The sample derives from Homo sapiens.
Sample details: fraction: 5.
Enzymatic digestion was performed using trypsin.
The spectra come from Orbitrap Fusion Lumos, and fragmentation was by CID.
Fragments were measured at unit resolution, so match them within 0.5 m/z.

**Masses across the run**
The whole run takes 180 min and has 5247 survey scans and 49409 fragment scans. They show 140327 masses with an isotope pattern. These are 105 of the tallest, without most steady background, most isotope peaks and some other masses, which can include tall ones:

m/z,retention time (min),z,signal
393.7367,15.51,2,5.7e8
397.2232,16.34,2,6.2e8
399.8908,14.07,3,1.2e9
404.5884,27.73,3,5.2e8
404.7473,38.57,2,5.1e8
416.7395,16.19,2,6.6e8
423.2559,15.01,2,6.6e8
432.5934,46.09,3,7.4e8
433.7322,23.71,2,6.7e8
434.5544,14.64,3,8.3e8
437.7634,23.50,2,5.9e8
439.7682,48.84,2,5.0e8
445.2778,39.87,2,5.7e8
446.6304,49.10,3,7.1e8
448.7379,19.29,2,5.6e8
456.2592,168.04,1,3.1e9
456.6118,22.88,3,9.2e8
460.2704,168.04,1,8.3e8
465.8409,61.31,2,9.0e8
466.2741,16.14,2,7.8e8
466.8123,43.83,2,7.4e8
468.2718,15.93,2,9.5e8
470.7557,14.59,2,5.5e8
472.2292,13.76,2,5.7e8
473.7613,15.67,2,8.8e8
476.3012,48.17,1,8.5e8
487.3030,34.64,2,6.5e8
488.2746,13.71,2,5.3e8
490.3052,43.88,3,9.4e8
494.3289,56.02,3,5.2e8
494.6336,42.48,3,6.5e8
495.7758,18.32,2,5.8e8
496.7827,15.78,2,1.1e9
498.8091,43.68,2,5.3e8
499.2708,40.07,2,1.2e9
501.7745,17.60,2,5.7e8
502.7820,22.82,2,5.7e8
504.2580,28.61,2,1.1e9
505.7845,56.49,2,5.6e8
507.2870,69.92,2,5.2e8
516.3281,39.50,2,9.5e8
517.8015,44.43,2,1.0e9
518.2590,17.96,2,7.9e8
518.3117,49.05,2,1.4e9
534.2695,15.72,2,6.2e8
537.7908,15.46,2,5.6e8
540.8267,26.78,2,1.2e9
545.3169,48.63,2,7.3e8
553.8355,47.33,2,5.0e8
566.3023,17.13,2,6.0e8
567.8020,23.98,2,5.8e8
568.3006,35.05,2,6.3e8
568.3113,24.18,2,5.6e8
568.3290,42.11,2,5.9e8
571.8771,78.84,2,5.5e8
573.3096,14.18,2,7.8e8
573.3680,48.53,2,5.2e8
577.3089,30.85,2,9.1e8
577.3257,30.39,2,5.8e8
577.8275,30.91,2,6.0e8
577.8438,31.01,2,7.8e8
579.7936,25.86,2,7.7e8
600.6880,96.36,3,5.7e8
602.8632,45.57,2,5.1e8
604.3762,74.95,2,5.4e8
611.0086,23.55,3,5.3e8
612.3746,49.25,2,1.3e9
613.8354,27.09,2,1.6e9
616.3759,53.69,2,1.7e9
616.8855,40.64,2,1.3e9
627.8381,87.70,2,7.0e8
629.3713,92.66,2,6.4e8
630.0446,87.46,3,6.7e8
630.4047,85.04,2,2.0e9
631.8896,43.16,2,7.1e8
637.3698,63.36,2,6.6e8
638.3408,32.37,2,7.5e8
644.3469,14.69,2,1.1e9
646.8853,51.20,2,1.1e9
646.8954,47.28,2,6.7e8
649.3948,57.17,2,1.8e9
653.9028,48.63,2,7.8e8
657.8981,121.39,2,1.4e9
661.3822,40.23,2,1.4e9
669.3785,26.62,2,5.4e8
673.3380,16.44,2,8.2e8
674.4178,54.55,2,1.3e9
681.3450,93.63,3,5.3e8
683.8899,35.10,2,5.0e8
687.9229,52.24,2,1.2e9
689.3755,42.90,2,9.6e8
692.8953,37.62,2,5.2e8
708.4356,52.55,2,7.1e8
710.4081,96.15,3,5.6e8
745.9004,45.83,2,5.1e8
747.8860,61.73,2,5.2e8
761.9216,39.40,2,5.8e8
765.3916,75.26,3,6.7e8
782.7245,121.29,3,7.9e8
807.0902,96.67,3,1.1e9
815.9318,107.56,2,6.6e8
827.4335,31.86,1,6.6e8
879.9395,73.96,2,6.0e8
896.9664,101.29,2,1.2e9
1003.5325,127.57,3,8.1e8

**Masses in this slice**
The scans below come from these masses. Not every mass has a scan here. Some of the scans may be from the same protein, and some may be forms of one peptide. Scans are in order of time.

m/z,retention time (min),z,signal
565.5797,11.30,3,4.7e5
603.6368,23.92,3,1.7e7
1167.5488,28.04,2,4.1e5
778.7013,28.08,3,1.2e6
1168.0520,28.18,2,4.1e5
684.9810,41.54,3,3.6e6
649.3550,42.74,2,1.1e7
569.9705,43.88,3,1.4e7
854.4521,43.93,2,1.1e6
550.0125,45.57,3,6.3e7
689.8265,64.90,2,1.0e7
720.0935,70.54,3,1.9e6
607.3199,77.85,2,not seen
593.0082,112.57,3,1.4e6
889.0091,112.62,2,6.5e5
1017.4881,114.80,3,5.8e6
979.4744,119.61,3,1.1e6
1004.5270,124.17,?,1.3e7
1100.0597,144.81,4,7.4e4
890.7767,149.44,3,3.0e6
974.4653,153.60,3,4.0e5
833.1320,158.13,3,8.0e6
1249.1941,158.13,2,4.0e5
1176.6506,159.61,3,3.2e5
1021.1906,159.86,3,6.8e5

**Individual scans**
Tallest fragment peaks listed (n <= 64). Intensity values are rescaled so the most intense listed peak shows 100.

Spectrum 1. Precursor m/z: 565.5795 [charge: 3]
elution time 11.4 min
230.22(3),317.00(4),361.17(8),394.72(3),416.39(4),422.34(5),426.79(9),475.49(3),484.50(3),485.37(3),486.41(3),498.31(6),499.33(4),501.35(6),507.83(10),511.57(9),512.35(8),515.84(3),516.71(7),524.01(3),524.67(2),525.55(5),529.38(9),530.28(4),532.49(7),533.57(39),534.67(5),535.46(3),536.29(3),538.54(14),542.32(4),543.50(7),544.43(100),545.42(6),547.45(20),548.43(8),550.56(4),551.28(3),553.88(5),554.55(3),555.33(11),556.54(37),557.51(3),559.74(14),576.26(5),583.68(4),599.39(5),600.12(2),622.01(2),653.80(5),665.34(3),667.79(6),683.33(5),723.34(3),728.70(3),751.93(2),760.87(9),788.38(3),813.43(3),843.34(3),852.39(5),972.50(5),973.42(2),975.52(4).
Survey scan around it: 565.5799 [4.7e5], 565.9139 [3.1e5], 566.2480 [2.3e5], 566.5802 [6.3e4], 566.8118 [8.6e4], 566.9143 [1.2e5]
Marked peaks: 361.17 y3+; 416.39 b2+; 422.34 y7++; 426.79 b5++; 498.31 y4+; 555.33 y5+; 559.74 precursor-H2O+++; 576.26 b3+; 667.79 b9++; 683.33 y6+; 723.34 b4+; 760.87 b11++; 843.34 y7+; 852.39 b5+; 972.50 y8+; 973.42 y8+ isotope
Leading candidate: [TMT6plex]-SVC[Carbamidomethyl]M[Oxidation]EC[Carbamidomethyl]QGHGER 0.99
From: DnaJ homolog subfamily A member 1 (DNAJA1, P31689)

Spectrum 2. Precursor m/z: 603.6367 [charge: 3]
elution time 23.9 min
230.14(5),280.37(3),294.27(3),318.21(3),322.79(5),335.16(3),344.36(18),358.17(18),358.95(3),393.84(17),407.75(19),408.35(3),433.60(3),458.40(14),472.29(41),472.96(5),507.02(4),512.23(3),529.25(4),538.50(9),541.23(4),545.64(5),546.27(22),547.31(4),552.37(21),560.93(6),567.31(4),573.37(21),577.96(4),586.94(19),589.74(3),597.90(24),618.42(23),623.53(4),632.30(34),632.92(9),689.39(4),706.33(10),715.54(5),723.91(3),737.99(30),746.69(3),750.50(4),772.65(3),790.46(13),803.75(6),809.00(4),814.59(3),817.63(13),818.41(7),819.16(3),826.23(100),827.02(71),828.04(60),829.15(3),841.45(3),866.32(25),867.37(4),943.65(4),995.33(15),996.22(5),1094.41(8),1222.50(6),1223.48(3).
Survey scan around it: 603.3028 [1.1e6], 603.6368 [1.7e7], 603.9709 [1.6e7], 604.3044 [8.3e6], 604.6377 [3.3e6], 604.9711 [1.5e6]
Marked peaks: 294.27 b1++; 318.21 y2-NH3+; 322.79 b2++; 335.16 y2+; 358.17 b3++; 407.75 b4++; 433.60 y6++; 472.29 b5++; 529.25 y4-NH3+; 546.27 y4+; 547.31 y4+ isotope; 552.37 b6++; 597.90 precursor-H2O+++; 632.30 b7++; 706.33 y5+; 715.54 b3+; 737.99 b9++; 814.59 b4+; 866.32 y6+; 867.37 y6+ isotope; 943.65 b5+; 995.33 y7+; 996.22 y7+ isotope; 1094.41 y8+; 1222.50 y10+; 1223.48 y10+ isotope
Leading candidate: [TMT6plex]-K[TMT6plex]GAVEC[Carbamidomethyl]C[Carbamidomethyl]PNC[Carbamidomethyl]R 0.99
From: DnaJ homolog subfamily A member 1 (DNAJA1, P31689)

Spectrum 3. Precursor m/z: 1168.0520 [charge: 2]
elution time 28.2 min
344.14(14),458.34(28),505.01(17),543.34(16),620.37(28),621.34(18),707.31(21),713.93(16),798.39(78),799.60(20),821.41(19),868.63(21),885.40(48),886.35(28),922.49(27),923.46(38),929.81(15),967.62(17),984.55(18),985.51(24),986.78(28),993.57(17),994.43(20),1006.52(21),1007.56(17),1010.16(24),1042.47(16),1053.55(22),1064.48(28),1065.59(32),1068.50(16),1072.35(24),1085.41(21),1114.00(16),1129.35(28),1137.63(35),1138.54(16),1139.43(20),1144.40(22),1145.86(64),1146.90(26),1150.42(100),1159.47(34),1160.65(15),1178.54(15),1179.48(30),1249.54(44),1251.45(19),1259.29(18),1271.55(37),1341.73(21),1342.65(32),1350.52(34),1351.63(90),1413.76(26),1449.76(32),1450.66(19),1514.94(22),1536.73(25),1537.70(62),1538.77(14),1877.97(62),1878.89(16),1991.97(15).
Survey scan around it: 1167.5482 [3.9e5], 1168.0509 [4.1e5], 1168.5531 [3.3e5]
Marked peaks: 344.14 b1+; 458.34 b2+; 620.37 y5+; 707.31 y6+; 798.39 b5+; 821.41 y7+; 885.40 b6+; 886.35 b6+ isotope; 922.49 y8+; 967.62 b7-NH3+; 984.55 b7+; 993.57 y9+; 1064.48 y10+; 1068.50 b8-NH3+; 1085.41 b8+; 1139.43 b9-NH3+; 1159.47 precursor-H2O++; 1179.48 y11+; 1271.55 b10+; 1342.65 b11+; 1351.63 y13+; 1413.76 b12+; 1450.66 y14+; 1537.70 y15+; 1538.77 y15+ isotope; 1877.97 y18+; 1878.89 y18+ isotope; 1991.97 y19+
Leading candidate: [TMT6plex]-NNPNESVTAN[Deamidated]AATNSPSC[Carbamidomethyl]TR 0.55; or [TMT6plex]-NNPNESVTANAATNSPSC[Carbamidomethyl]TR selected as M+1 0.35
The extra dalton could be deamidation or an isotope peak.
From: Selenocysteine insertion sequence-binding protein 2 (SECISBP2, Q96T21)

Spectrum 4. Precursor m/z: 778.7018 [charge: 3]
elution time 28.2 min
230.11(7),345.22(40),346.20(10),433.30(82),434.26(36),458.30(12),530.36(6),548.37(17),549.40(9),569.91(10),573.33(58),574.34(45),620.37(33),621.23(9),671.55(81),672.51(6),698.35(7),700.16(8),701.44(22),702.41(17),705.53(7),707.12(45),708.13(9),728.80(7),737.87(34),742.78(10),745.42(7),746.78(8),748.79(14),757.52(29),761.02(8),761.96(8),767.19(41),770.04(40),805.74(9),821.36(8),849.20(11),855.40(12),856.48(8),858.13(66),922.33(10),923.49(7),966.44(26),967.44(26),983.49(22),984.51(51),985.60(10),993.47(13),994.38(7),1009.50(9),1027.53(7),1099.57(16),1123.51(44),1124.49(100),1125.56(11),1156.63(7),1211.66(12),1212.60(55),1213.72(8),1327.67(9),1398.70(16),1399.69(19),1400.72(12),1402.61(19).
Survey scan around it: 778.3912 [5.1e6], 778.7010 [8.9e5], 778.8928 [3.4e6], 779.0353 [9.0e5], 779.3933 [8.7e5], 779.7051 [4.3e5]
Marked peaks: 458.30 b2+; 620.37 y5+; 621.23 y5+ isotope; 671.55 b11++; 707.12 b12++ or y6+; 757.52 b13++; 821.36 y7+; 849.20 b15-H2O++; 858.13 b15++; 922.33 y8+; 923.49 y8+ isotope; 966.44 b7-H2O+; 984.51 b7+; 985.60 b7+ isotope; 993.47 y9+; 994.38 y9+ isotope; 1156.63 b9+
Leading candidate: [TMT6plex]-NNPNESVTANAATNSPSC[Carbamidomethyl]TR 0.90
From: Selenocysteine insertion sequence-binding protein 2 (SECISBP2, Q96T21)

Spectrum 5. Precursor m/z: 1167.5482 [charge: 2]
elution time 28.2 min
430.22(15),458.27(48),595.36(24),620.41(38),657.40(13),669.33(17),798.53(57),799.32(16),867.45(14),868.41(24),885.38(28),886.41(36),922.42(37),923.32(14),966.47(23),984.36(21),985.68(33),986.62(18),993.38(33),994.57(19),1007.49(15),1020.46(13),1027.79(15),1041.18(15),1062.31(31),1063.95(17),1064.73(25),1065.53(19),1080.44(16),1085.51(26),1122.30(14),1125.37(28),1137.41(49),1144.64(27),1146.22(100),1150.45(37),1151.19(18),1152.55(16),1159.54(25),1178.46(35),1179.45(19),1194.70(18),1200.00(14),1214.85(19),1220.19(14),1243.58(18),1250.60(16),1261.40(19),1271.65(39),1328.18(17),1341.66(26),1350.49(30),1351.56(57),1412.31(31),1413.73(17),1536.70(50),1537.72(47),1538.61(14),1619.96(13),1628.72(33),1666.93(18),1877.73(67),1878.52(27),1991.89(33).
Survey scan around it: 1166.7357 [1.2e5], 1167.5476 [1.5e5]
The same neutral mass as scan 4, at another charge and at about the same time. Shared peaks include scan 4's b2+, b7+, y5+, y8+ and y9+.
Marked peaks: 430.22 a2+; 458.27 b2+; 620.41 y5+; 669.33 b4+; 798.53 b5+; 867.45 b6-H2O+; 868.41 b6-NH3+; 885.38 b6+; 922.42 y8+; 923.32 y8+ isotope; 966.47 b7-H2O+; 984.36 b7+; 993.38 y9+; 994.57 y9+ isotope; 1085.51 b8+; 1178.46 y11+; 1179.45 y11+ isotope; 1341.66 b11+; 1350.49 y13+; 1536.70 y15+; 1537.72 y15+ isotope
Leading candidate: [TMT6plex]-NNPNESVTANAATNSPSC[Carbamidomethyl]TR 0.99
From: Selenocysteine insertion sequence-binding protein 2 (SECISBP2, Q96T21)

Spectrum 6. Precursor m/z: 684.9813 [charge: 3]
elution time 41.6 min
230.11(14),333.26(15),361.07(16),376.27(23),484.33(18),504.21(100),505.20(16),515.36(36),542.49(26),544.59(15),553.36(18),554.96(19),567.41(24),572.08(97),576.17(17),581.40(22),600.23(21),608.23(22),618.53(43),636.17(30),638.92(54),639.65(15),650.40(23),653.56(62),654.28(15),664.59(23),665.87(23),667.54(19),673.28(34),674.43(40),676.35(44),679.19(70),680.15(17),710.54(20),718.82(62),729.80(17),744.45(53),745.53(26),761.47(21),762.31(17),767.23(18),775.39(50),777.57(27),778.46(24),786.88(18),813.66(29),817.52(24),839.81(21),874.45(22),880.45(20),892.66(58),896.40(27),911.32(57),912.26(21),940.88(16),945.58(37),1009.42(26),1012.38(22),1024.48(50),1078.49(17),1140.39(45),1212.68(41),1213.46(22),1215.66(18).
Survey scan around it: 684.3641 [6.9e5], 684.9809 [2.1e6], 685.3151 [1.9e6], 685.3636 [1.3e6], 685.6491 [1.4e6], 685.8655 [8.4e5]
Marked peaks: none made
Leading candidate: no reliable match

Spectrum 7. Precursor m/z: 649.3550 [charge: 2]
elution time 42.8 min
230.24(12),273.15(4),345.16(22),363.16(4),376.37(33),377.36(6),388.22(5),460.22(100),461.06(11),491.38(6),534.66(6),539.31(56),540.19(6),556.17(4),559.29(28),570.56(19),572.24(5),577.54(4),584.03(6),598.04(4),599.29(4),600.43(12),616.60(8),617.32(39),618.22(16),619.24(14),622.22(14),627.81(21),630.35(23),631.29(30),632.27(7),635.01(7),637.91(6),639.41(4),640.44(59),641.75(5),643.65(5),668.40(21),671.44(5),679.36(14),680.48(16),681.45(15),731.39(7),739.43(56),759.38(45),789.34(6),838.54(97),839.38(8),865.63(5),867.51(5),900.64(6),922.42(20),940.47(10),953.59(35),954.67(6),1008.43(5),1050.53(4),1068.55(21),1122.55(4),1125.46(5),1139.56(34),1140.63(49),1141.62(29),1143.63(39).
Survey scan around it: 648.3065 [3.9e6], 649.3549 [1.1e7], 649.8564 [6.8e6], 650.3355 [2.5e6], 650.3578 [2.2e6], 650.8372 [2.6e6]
Marked peaks: 345.16 b1+; 376.37 y1+; 377.36 y1+ isotope; 460.22 b2+; 461.06 b2+ isotope; 539.31 y2+; 540.19 y2+ isotope; 559.29 b3+; 630.35 b4+; 640.44 precursor-H2O++; 668.40 y3+; 731.39 a5+; 739.43 y4+; 759.38 b5+; 838.54 y5+; 839.38 y5+ isotope; 922.42 b6+; 953.59 y6+; 954.67 y6+ isotope
Leading candidate: [TMT6plex]-DDVAEYK[TMT6plex] 0.99
From: Bystin (BYSL, Q13895)

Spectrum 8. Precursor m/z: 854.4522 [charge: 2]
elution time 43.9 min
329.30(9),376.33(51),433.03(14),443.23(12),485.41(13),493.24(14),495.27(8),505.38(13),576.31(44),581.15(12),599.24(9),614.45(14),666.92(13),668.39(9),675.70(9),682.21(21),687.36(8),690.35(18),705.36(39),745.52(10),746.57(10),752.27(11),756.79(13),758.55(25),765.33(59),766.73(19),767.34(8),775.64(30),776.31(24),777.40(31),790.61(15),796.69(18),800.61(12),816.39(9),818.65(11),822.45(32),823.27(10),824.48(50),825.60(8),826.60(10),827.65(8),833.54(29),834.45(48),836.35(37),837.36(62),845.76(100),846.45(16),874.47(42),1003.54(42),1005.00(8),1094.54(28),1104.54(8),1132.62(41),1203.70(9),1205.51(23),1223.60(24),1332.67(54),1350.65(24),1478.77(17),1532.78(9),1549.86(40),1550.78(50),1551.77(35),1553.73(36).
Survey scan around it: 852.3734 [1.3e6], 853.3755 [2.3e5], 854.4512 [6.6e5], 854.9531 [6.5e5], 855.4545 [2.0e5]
Marked peaks: 329.30 b1+; 376.33 y1+; 485.41 b2+; 505.38 y2+; 576.31 y3+; 614.45 b3+; 666.92 b9++; 687.36 y4-H2O+; 690.35 y9++; 705.36 y4+; 745.52 b4+; 834.45 y5+; 845.76 precursor-H2O++; 874.47 b5+; 1003.54 b6+; 1094.54 y7+; 1104.54 a7+; 1132.62 b7+; 1203.70 b8+; 1223.60 y8+; 1332.67 b9+
Leading candidate: [TMT6plex]-VREMEEEAEK[TMT6plex] 0.99
From: Polyadenylate-binding protein 2 (PABPN1, Q86U42) (or a close relative)

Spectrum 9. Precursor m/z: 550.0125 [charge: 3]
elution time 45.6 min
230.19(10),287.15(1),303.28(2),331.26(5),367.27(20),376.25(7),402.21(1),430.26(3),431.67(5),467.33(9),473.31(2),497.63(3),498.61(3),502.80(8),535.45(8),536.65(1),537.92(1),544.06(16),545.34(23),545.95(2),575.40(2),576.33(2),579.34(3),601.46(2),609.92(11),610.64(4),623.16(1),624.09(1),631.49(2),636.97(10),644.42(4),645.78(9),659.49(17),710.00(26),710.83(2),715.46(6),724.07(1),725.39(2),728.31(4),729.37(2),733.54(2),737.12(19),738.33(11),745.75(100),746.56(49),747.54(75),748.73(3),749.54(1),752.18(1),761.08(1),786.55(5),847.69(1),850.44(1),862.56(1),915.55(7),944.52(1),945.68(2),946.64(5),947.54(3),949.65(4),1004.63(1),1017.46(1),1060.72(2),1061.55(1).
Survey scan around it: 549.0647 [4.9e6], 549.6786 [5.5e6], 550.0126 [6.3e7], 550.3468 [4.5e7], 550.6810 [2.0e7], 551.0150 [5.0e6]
Marked peaks: 331.26 b1+; 367.27 y2++; 376.25 y1+; 430.26 b2+; 467.33 y4++; 502.80 y5++; 545.34 b3+; 609.92 y7++; 636.97 b8++; 644.42 b4+; 659.49 y8++; 715.46 b5+; 733.54 y2+; 786.55 b6+; 915.55 b7+
Leading candidate: [TMT6plex]-TVDVAAEK[TMT6plex]K[TMT6plex] 0.99
From: SAP domain-containing ribonucleoprotein (SARNP, P82979)

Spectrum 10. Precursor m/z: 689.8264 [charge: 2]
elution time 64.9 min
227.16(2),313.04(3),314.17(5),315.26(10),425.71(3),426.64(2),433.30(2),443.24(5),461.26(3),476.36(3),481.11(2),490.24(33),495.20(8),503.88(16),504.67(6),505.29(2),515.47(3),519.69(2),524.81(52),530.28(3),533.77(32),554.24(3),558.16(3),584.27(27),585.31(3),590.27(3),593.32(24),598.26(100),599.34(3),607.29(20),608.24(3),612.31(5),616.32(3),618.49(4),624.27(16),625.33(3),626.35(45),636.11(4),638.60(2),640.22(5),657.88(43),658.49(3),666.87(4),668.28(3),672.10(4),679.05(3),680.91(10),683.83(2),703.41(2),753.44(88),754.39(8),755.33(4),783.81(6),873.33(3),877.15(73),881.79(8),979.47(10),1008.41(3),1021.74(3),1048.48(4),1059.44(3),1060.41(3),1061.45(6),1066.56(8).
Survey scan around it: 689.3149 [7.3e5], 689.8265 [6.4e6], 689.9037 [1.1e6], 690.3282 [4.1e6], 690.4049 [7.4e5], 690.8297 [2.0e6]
Marked peaks: 490.24 b6++; 533.77 b7++; 607.29 b3-NH3+; 624.27 b3+; 625.33 b3+ isotope; 626.35 y5+; 680.91 precursor-H2O++; 753.44 b4+; 754.39 b4+ isotope; 979.47 b6+; 1048.48 b7-H2O+; 1066.56 b7+
Leading candidate: [TMT6plex]-QHEEPESFF 0.99
From: Protein SET (SET, Q01105) (or a close relative)

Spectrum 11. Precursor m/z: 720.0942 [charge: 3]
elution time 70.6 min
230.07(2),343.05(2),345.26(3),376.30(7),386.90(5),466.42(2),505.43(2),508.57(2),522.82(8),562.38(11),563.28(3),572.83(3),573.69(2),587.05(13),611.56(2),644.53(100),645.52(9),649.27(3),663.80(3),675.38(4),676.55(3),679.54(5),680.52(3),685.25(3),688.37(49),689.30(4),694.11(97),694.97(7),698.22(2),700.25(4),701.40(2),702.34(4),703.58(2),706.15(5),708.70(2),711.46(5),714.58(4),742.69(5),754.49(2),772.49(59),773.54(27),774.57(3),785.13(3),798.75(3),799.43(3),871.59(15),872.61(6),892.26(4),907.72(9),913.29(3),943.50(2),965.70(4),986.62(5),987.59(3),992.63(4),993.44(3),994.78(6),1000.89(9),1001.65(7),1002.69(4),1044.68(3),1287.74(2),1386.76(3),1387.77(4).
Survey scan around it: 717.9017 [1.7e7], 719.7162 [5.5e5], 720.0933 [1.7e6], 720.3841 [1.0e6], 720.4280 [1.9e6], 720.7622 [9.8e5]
Marked peaks: 345.26 b1+; 376.30 y1+; 386.90 y5++; 466.42 b4++; 505.43 y2+; 522.82 b5++; 562.38 y3+; 563.28 y3+ isotope; 587.05 b6++; 644.53 b7++; 675.38 y4+; 694.11 b8++; 742.69 b9++; 754.49 y5-H2O+; 772.49 y5+; 773.54 y5+ isotope; 871.59 y6+; 872.61 y6+ isotope; 892.26 b12++; 907.72 y12++; 986.62 y7+; 987.59 y7+ isotope; 1044.68 b5+; 1287.74 b7+; 1386.76 b8+
Leading candidate: [TMT6plex]-DK[TMT6plex]TQLQDVPLGEK[TMT6plex] 0.99
From: Lysine-specific histone demethylase 2 (KDM1B, Q8NB78)

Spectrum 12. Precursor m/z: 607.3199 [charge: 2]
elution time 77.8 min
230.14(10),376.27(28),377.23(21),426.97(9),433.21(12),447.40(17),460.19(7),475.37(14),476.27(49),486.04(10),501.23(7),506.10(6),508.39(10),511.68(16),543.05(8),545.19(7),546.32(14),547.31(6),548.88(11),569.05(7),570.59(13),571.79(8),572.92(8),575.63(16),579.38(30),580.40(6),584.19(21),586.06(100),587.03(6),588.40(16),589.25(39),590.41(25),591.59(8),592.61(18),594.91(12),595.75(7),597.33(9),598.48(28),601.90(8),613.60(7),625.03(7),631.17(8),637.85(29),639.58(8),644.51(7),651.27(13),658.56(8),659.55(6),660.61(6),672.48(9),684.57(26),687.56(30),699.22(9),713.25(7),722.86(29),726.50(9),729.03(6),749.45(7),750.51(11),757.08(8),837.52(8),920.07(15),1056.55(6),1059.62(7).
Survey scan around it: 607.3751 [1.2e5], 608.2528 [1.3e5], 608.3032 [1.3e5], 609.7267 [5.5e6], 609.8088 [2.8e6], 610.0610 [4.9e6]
Marked peaks: none made
Leading candidate: no reliable match

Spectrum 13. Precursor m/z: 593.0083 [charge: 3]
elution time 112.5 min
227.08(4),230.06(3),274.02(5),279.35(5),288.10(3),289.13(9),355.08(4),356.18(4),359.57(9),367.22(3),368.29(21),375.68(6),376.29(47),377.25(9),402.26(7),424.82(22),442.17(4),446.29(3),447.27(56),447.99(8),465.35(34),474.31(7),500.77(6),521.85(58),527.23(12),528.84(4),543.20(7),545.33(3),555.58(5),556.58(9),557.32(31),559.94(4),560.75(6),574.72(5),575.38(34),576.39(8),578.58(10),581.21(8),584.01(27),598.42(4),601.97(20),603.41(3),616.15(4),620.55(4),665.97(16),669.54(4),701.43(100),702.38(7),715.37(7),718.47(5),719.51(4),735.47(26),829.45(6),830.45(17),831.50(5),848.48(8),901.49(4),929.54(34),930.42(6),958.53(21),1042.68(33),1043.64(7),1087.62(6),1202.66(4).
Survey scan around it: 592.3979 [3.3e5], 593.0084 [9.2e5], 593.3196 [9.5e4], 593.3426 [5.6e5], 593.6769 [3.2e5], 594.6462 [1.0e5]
Marked peaks: 368.29 y4++; 376.29 y1+; 377.25 y1+ isotope; 424.82 y5++; 447.27 y2+; 465.35 b7++; 474.31 y6++; 521.85 b8++; 527.23 b3+; 557.32 y3-H2O+; 575.38 y3+; 576.39 y3+ isotope; 601.97 b9++; 665.97 b10++; 701.43 b11++; 715.37 b5+; 718.47 y4-NH3+; 735.47 y4+; 830.45 b6+; 848.48 y5+; 929.54 b7+; 930.42 b7+ isotope; 1042.68 b8+; 1043.64 b8+ isotope; 1202.66 b9+
Leading candidate: [TMT6plex]-AILGMDVLC[Carbamidomethyl]QAK[TMT6plex] 0.99
From: Spliceosome RNA helicase DDX39B (DDX39B, Q13838) (or a close relative)

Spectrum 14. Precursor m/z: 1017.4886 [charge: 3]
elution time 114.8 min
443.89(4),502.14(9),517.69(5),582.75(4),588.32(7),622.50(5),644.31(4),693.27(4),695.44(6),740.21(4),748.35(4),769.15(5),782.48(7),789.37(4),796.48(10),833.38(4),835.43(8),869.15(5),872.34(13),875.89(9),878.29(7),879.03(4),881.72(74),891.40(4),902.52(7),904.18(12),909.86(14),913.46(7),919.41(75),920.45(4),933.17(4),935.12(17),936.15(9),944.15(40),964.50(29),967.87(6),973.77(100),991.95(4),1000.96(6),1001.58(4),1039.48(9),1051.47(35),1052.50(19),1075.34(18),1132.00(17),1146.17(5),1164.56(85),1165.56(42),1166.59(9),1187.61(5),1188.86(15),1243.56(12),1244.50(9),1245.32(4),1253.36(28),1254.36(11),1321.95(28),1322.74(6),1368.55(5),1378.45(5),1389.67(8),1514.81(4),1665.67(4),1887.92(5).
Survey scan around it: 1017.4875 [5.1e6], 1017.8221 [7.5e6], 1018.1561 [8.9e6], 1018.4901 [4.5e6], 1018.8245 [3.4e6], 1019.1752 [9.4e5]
Marked peaks: 588.32 b4+; 693.27 y12++; 748.35 b5+; 769.15 b13++; 789.37 y6+; 833.38 b14++; 835.43 b6+; 869.15 b15++; 881.72 b23+++; 902.52 y7+; 904.18 b16++ or b7-H2O+; 919.41 b24+++; 933.17 b17++; 935.12 y17-H2O++; 944.15 y17++; 973.77 b25+++; 1039.48 y8+; 1051.47 b8+; 1052.50 b8+ isotope; 1075.34 b19++; 1132.00 b20++; 1164.56 b9+; 1165.56 b9+ isotope; 1188.86 b21++; 1243.56 y10+; 1244.50 y10+ isotope; 1253.36 b22++; 1321.95 b23++; 1368.55 y12-NH3+; 1378.45 b24++; 1389.67 b12+; 1514.81 y13+; 1665.67 b14+
Leading candidate: [TMT6plex]-SGTIC[Carbamidomethyl]SSELPGAFEAAGFHLNEHLYN 0.99
From: Calpain small subunit 1 (CAPNS1, P04632)

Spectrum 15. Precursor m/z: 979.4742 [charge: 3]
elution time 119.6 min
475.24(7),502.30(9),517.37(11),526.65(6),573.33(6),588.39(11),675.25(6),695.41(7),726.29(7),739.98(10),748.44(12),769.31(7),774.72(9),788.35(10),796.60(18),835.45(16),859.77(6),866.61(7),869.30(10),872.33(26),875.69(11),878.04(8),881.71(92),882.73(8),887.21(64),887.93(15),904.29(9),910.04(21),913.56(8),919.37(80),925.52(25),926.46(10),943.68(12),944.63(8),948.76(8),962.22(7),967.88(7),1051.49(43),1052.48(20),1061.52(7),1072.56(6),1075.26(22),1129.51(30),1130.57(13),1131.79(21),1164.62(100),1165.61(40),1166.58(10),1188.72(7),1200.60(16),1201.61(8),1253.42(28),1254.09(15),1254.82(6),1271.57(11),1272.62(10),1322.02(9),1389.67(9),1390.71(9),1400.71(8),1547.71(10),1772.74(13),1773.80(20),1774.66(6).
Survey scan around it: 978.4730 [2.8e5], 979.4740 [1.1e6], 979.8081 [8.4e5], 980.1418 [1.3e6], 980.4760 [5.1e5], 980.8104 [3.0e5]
Relative to scan 14, this peptide measures about 114.04 Da lighter. Recurring here: scan 14's b15++, b19++, b20++, b21++, b22++, b23++, b23+++ and b24+++. Moved by the same mass: scan 14's y6+ to 675.25 (y5+ here), y7+ to 788.35 (y6+ here), y8+ to 925.52 (y7+ here), y10+ to 1129.51 (y9+ here), y13+ to 1400.71 (y12+ here).
Marked peaks: 475.24 b3+; 588.39 b4+; 675.25 y5+; 695.41 b12++; 748.44 b5+; 774.72 y13++; 788.35 y6+; 835.45 b6+; 869.30 b15++; 878.04 y16-H2O++; 881.71 b23+++; 887.21 y16++; 919.37 b24+++; 925.52 y7+; 926.46 y7+ isotope; 943.68 y17++; 1051.49 b8+ or y19++; 1072.56 y8+; 1075.26 b19++; 1129.51 y9+; 1130.57 y9+ isotope; 1131.79 b20++; 1164.62 b9+; 1165.61 b9+ isotope; 1188.72 b21++; 1200.60 y10+; 1201.61 y10+ isotope; 1253.42 b22++; 1271.57 y11+; 1272.62 y11+ isotope; 1322.02 b23++; 1389.67 b12+; 1390.71 b12+ isotope; 1400.71 y12+; 1547.71 y13+; 1772.74 y16+
Leading candidate: [TMT6plex]-SGTIC[Carbamidomethyl]SSELPGAFEAAGFHLNEHLY 0.99
From: Calpain small subunit 1 (CAPNS1, P04632)

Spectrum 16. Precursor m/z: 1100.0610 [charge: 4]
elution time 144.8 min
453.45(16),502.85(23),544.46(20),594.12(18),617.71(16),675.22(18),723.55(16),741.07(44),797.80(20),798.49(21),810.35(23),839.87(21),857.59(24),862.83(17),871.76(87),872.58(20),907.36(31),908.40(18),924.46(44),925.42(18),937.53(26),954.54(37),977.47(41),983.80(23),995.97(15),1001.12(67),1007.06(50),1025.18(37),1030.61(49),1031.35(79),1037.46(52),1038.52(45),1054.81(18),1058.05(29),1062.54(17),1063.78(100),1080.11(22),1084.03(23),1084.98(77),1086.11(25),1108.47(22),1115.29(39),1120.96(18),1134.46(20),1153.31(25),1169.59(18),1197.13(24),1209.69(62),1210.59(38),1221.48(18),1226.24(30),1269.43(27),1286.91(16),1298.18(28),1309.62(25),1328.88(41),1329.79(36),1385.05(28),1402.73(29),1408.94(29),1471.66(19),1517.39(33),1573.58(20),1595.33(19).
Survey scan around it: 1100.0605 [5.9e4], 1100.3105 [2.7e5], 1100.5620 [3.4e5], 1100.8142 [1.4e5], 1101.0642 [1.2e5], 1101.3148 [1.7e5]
Marked peaks: 453.45 b7++; 502.85 b8++; 594.12 y5+; 723.55 y6+; 741.07 b12++; 810.35 y7+; 871.76 b14++; 924.46 y8+; 925.42 y8+ isotope; 954.54 b24+++; 1007.06 b26+++; 1030.61 b27+++; 1037.46 y9+; 1063.78 b28+++; 1084.03 b18++; 1108.47 y10+; 1209.69 y11+; 1210.59 y11+ isotope; 1328.88 y25++; 1385.05 b37+++; 1573.58 y29++
Leading candidate: [TMT6plex]-AALPSHVVTM[Oxidation]LDNFPTNLHPMSQLSAAVTALNSESNFAR 0.90
From: Citrate synthase, mitochondrial (CS, O75390)

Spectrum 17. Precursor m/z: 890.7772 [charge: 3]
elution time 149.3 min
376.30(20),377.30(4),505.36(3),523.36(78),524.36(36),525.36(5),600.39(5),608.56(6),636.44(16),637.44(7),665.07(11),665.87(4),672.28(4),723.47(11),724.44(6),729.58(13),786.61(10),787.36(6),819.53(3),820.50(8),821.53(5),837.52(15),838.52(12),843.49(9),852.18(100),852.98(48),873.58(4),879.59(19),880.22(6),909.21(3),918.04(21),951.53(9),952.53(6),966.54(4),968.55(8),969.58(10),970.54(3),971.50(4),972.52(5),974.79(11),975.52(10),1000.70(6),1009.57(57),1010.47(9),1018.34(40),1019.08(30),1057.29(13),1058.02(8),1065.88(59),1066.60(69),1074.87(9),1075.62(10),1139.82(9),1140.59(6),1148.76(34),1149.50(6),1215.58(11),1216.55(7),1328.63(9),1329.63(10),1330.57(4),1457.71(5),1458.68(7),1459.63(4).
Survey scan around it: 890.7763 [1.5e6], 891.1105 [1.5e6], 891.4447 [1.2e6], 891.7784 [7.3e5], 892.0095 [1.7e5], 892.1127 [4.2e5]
Marked peaks: 376.30 y1+; 377.30 y1+ isotope; 505.36 y2-H2O+; 523.36 y2+; 524.36 y2+ isotope; 600.39 b3+; 636.44 y3+; 637.44 y3+ isotope; 665.07 b9++; 723.47 y4+; 724.44 y4+ isotope; 729.58 b10++; 786.61 b11++; 819.53 y5-H2O+; 820.50 y5-NH3+; 821.53 y5-NH3+ isotope; 837.52 y5+; 843.49 b5+; 852.18 b12++; 951.53 y6-NH3+; 952.53 y6-NH3+ isotope; 968.55 y6+; 974.79 b14++; 1018.34 b15++; 1074.87 b16++; 1215.58 b8+; 1216.55 b8+ isotope; 1328.63 b9+; 1457.71 b10+
Leading candidate: [TMT6plex]-ELQENQDEIENMMNSIFK[TMT6plex] 0.99
From: Cohesin subunit SA-1 (STAG1, Q8WVM7)

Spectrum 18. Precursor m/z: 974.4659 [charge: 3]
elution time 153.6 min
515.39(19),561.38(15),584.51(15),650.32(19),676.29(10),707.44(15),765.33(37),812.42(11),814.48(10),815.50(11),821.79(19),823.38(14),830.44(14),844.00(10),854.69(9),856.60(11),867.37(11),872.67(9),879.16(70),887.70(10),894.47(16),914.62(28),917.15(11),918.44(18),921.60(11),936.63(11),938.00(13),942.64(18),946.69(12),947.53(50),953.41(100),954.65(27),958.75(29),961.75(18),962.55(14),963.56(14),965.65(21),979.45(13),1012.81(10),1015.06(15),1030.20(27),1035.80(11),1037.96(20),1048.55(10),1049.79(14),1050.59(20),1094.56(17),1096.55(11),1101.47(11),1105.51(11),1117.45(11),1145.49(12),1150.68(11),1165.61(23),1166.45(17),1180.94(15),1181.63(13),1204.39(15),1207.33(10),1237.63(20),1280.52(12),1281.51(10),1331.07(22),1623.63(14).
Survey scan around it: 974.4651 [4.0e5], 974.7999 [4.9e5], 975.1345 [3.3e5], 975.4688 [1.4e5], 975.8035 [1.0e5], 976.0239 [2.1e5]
Marked peaks: 515.39 b3+; 561.38 y5+; 676.29 y6+; 707.44 b10++; 765.33 b11++; 814.48 b5+; 821.79 b12++; 823.38 y7+; 879.16 b13++; 894.47 y8+; 914.62 b14++; 947.53 y9-H2O+; 961.75 b6+; 965.65 y9+; 1048.55 b7+; 1094.56 y10+; 1165.61 y11+; 1166.45 y11+ isotope; 1204.39 y21++; 1237.63 b20++
Leading candidate: [TMT6plex]-AVDWIFSHIDDLDAEAAM[Oxidation]DISEGR 0.99
From: Ubiquitin carboxyl-terminal hydrolase 5 (USP5, P45974)

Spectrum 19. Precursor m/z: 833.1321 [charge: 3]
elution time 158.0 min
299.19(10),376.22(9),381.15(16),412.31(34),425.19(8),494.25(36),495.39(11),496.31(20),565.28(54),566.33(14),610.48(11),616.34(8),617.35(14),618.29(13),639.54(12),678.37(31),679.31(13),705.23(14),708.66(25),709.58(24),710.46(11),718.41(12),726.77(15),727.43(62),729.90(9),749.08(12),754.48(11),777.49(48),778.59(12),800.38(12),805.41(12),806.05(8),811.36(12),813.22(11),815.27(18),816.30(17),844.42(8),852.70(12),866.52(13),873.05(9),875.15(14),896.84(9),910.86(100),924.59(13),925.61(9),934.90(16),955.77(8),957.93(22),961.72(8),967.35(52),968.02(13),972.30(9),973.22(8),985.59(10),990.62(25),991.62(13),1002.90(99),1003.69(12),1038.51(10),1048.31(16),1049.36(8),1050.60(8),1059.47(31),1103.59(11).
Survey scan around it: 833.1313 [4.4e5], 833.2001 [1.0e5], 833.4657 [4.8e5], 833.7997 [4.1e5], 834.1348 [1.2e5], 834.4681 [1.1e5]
Marked peaks: 381.15 b1+; 425.19 y3+; 494.25 b2+; 495.39 b2+ isotope; 496.31 y4+; 565.28 b3+; 566.33 b3+ isotope; 678.37 b4+; 679.31 b4+ isotope; 754.48 y13++; 777.49 y7+; 778.59 y7+ isotope; 875.15 y15++; 910.86 y16++; 924.59 y8+; 925.61 y8+ isotope; 967.35 y17++; 990.62 b7+; 991.62 b7+ isotope; 1002.90 y18++; 1038.51 y9+; 1059.47 y19++; 1103.59 b8+
Leading candidate: [TMT6plex]-C[Trioxidation]IALAQLLVEQNFPAIAIHR 0.90
From: Spliceosome RNA helicase DDX39B (DDX39B, Q13838)

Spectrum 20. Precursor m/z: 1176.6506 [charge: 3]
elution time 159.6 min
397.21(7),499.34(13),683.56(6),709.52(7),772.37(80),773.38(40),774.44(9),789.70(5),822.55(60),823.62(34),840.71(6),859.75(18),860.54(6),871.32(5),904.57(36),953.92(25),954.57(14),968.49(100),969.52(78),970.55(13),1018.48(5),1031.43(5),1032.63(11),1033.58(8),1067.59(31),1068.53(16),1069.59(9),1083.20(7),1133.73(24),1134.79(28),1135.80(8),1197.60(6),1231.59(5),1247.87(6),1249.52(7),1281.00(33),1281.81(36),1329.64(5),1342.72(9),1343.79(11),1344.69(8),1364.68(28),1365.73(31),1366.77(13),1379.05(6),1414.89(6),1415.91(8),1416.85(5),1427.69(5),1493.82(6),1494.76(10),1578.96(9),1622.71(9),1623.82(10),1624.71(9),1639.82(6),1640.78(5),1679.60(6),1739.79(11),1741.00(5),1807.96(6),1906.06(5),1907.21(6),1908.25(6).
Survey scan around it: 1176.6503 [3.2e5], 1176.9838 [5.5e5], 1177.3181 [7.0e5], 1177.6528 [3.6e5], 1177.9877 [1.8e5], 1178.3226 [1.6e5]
Marked peaks: 499.34 b3+; 709.52 b5+; 772.37 y6+; 773.38 y6+ isotope; 822.55 b6+; 823.62 b6+ isotope; 859.75 b15-H2O++; 871.32 y7+; 953.92 b17++; 968.49 y8+; 969.52 y8+ isotope; 1032.63 b8+; 1033.58 b8+ isotope; 1067.59 y9+; 1068.53 y9+ isotope; 1133.73 b9+; 1281.00 b23++; 1364.68 y12+; 1379.05 b25++; 1414.89 b12+; 1493.82 y13+; 1622.71 y14+; 1623.82 y14+ isotope; 1906.06 b17+; 1907.21 b17+ isotope
Leading candidate: [TMT6plex]-LGVPLLPLTPAIYTGAVEEPAEVPVPEQGWR 0.90
From: Malonate--CoA ligase ACSF3, mitochondrial (ACSF3, Q4G176)

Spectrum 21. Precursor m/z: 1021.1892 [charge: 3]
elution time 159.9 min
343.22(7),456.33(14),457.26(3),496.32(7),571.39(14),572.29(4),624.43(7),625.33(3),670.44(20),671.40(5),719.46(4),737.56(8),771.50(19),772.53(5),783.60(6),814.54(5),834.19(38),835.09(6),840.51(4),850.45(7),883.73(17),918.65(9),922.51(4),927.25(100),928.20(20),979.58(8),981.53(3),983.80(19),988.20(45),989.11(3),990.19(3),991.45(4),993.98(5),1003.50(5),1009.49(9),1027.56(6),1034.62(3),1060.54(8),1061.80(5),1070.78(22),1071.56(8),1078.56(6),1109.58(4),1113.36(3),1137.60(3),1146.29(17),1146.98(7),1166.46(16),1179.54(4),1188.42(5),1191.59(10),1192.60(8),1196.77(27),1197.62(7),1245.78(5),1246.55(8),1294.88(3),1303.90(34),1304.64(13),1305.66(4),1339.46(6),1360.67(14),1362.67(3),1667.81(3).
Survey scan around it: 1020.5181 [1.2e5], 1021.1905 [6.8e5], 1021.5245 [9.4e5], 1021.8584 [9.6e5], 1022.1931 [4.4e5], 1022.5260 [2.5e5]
Marked peaks: 343.22 b1+; 456.33 b2+; 457.26 b2+ isotope; 496.32 y4+; 571.39 b3+; 572.29 b3+ isotope; 624.43 y5+; 625.33 y5+ isotope; 670.44 b4+; 671.40 b4+ isotope; 737.56 y6+; 771.50 b5+; 772.53 b5+ isotope; 783.60 y13++; 834.19 y14++; 850.45 y7+; 883.73 y15++; 922.51 b6+; 927.25 y16++; 979.58 y8+; 981.53 a7+; 983.80 y17++; 991.45 b7-H2O+; 1009.49 b7+; 1070.78 y19++; 1078.56 b8-H2O+; 1146.29 y20++; 1179.54 y10+; 1191.59 b9-H2O+; 1192.60 b9-H2O+ isotope; 1196.77 y21++; 1303.90 y23++
Leading candidate: [TMT6plex]-LLDVTC[Trioxidation]SSLSVTQEEAEELLQALHR 0.90
From: COMM domain-containing protein 9 (COMMD9, Q9P000)

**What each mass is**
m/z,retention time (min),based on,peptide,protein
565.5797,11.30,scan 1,[TMT6plex]-SVC[Carbamidomethyl]M[Oxidation]EC[Carbamidomethyl]QGHGER,DNAJA1
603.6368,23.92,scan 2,[TMT6plex]-K[TMT6plex]GAVEC[Carbamidomethyl]C[Carbamidomethyl]PNC[Carbamidomethyl]R,DNAJA1
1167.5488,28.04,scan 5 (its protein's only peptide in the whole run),[TMT6plex]-NNPNESVTANAATNSPSC[Carbamidomethyl]TR,SECISBP2 (rests on one peptide)
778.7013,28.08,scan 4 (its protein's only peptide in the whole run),[TMT6plex]-NNPNESVTANAATNSPSC[Carbamidomethyl]TR,SECISBP2 (rests on one peptide)
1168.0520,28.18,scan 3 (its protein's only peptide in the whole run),[TMT6plex]-NNPNESVTAN[Deamidated]AATNSPSC[Carbamidomethyl]TR (uncertain),SECISBP2 (rests on one peptide)
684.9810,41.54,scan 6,unassigned,-
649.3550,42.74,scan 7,[TMT6plex]-DDVAEYK[TMT6plex],BYSL
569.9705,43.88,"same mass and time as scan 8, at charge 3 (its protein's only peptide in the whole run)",[TMT6plex]-VREMEEEAEK[TMT6plex],PABPN1 (or a close relative) (rests on one peptide)
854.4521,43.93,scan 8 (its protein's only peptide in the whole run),[TMT6plex]-VREMEEEAEK[TMT6plex],PABPN1 (or a close relative) (rests on one peptide)
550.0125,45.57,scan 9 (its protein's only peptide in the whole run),[TMT6plex]-TVDVAAEK[TMT6plex]K[TMT6plex],SARNP (rests on one peptide)
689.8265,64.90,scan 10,[TMT6plex]-QHEEPESFF,SET (or a close relative)
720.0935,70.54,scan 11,[TMT6plex]-DK[TMT6plex]TQLQDVPLGEK[TMT6plex],KDM1B
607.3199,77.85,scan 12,unassigned,-
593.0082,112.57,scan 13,[TMT6plex]-AILGMDVLC[Carbamidomethyl]QAK[TMT6plex],DDX39B (or a close relative)
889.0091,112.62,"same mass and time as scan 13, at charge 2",[TMT6plex]-AILGMDVLC[Carbamidomethyl]QAK[TMT6plex],DDX39B (or a close relative)
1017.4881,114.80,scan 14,[TMT6plex]-SGTIC[Carbamidomethyl]SSELPGAFEAAGFHLNEHLYN,CAPNS1
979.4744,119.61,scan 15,[TMT6plex]-SGTIC[Carbamidomethyl]SSELPGAFEAAGFHLNEHLY,CAPNS1
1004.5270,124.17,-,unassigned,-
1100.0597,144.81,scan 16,[TMT6plex]-AALPSHVVTM[Oxidation]LDNFPTNLHPMSQLSAAVTALNSESNFAR,CS
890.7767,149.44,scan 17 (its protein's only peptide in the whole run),[TMT6plex]-ELQENQDEIENMMNSIFK[TMT6plex],STAG1 (rests on one peptide)
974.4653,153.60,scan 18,[TMT6plex]-AVDWIFSHIDDLDAEAAM[Oxidation]DISEGR,USP5
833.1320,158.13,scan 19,[TMT6plex]-C[Trioxidation]IALAQLLVEQNFPAIAIHR,DDX39B
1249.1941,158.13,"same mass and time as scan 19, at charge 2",[TMT6plex]-C[Trioxidation]IALAQLLVEQNFPAIAIHR,DDX39B
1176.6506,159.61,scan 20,[TMT6plex]-LGVPLLPLTPAIYTGAVEEPAEVPVPEQGWR,ACSF3
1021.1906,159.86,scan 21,[TMT6plex]-LLDVTC[Trioxidation]SSLSVTQEEAEELLQALHR,COMMD9

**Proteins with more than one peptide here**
- Scans 1 and 2: 2 peptides of DnaJ homolog subfamily A member 1 (DNAJA1, P31689). These scans cover residues 144-154 and 175-186 of its 397 residues.
- Scans 13 and 19: 2 peptides of Spliceosome RNA helicase DDX39B (DDX39B, Q13838). These scans cover residues 79-90 and 300-319 of its 428 residues. 1 of the peptides could also come from a close relative.
- Scans 14 and 15: 2 peptides of Calpain small subunit 1 (CAPNS1, P04632). These scans cover residues 186-211 of its 268 residues.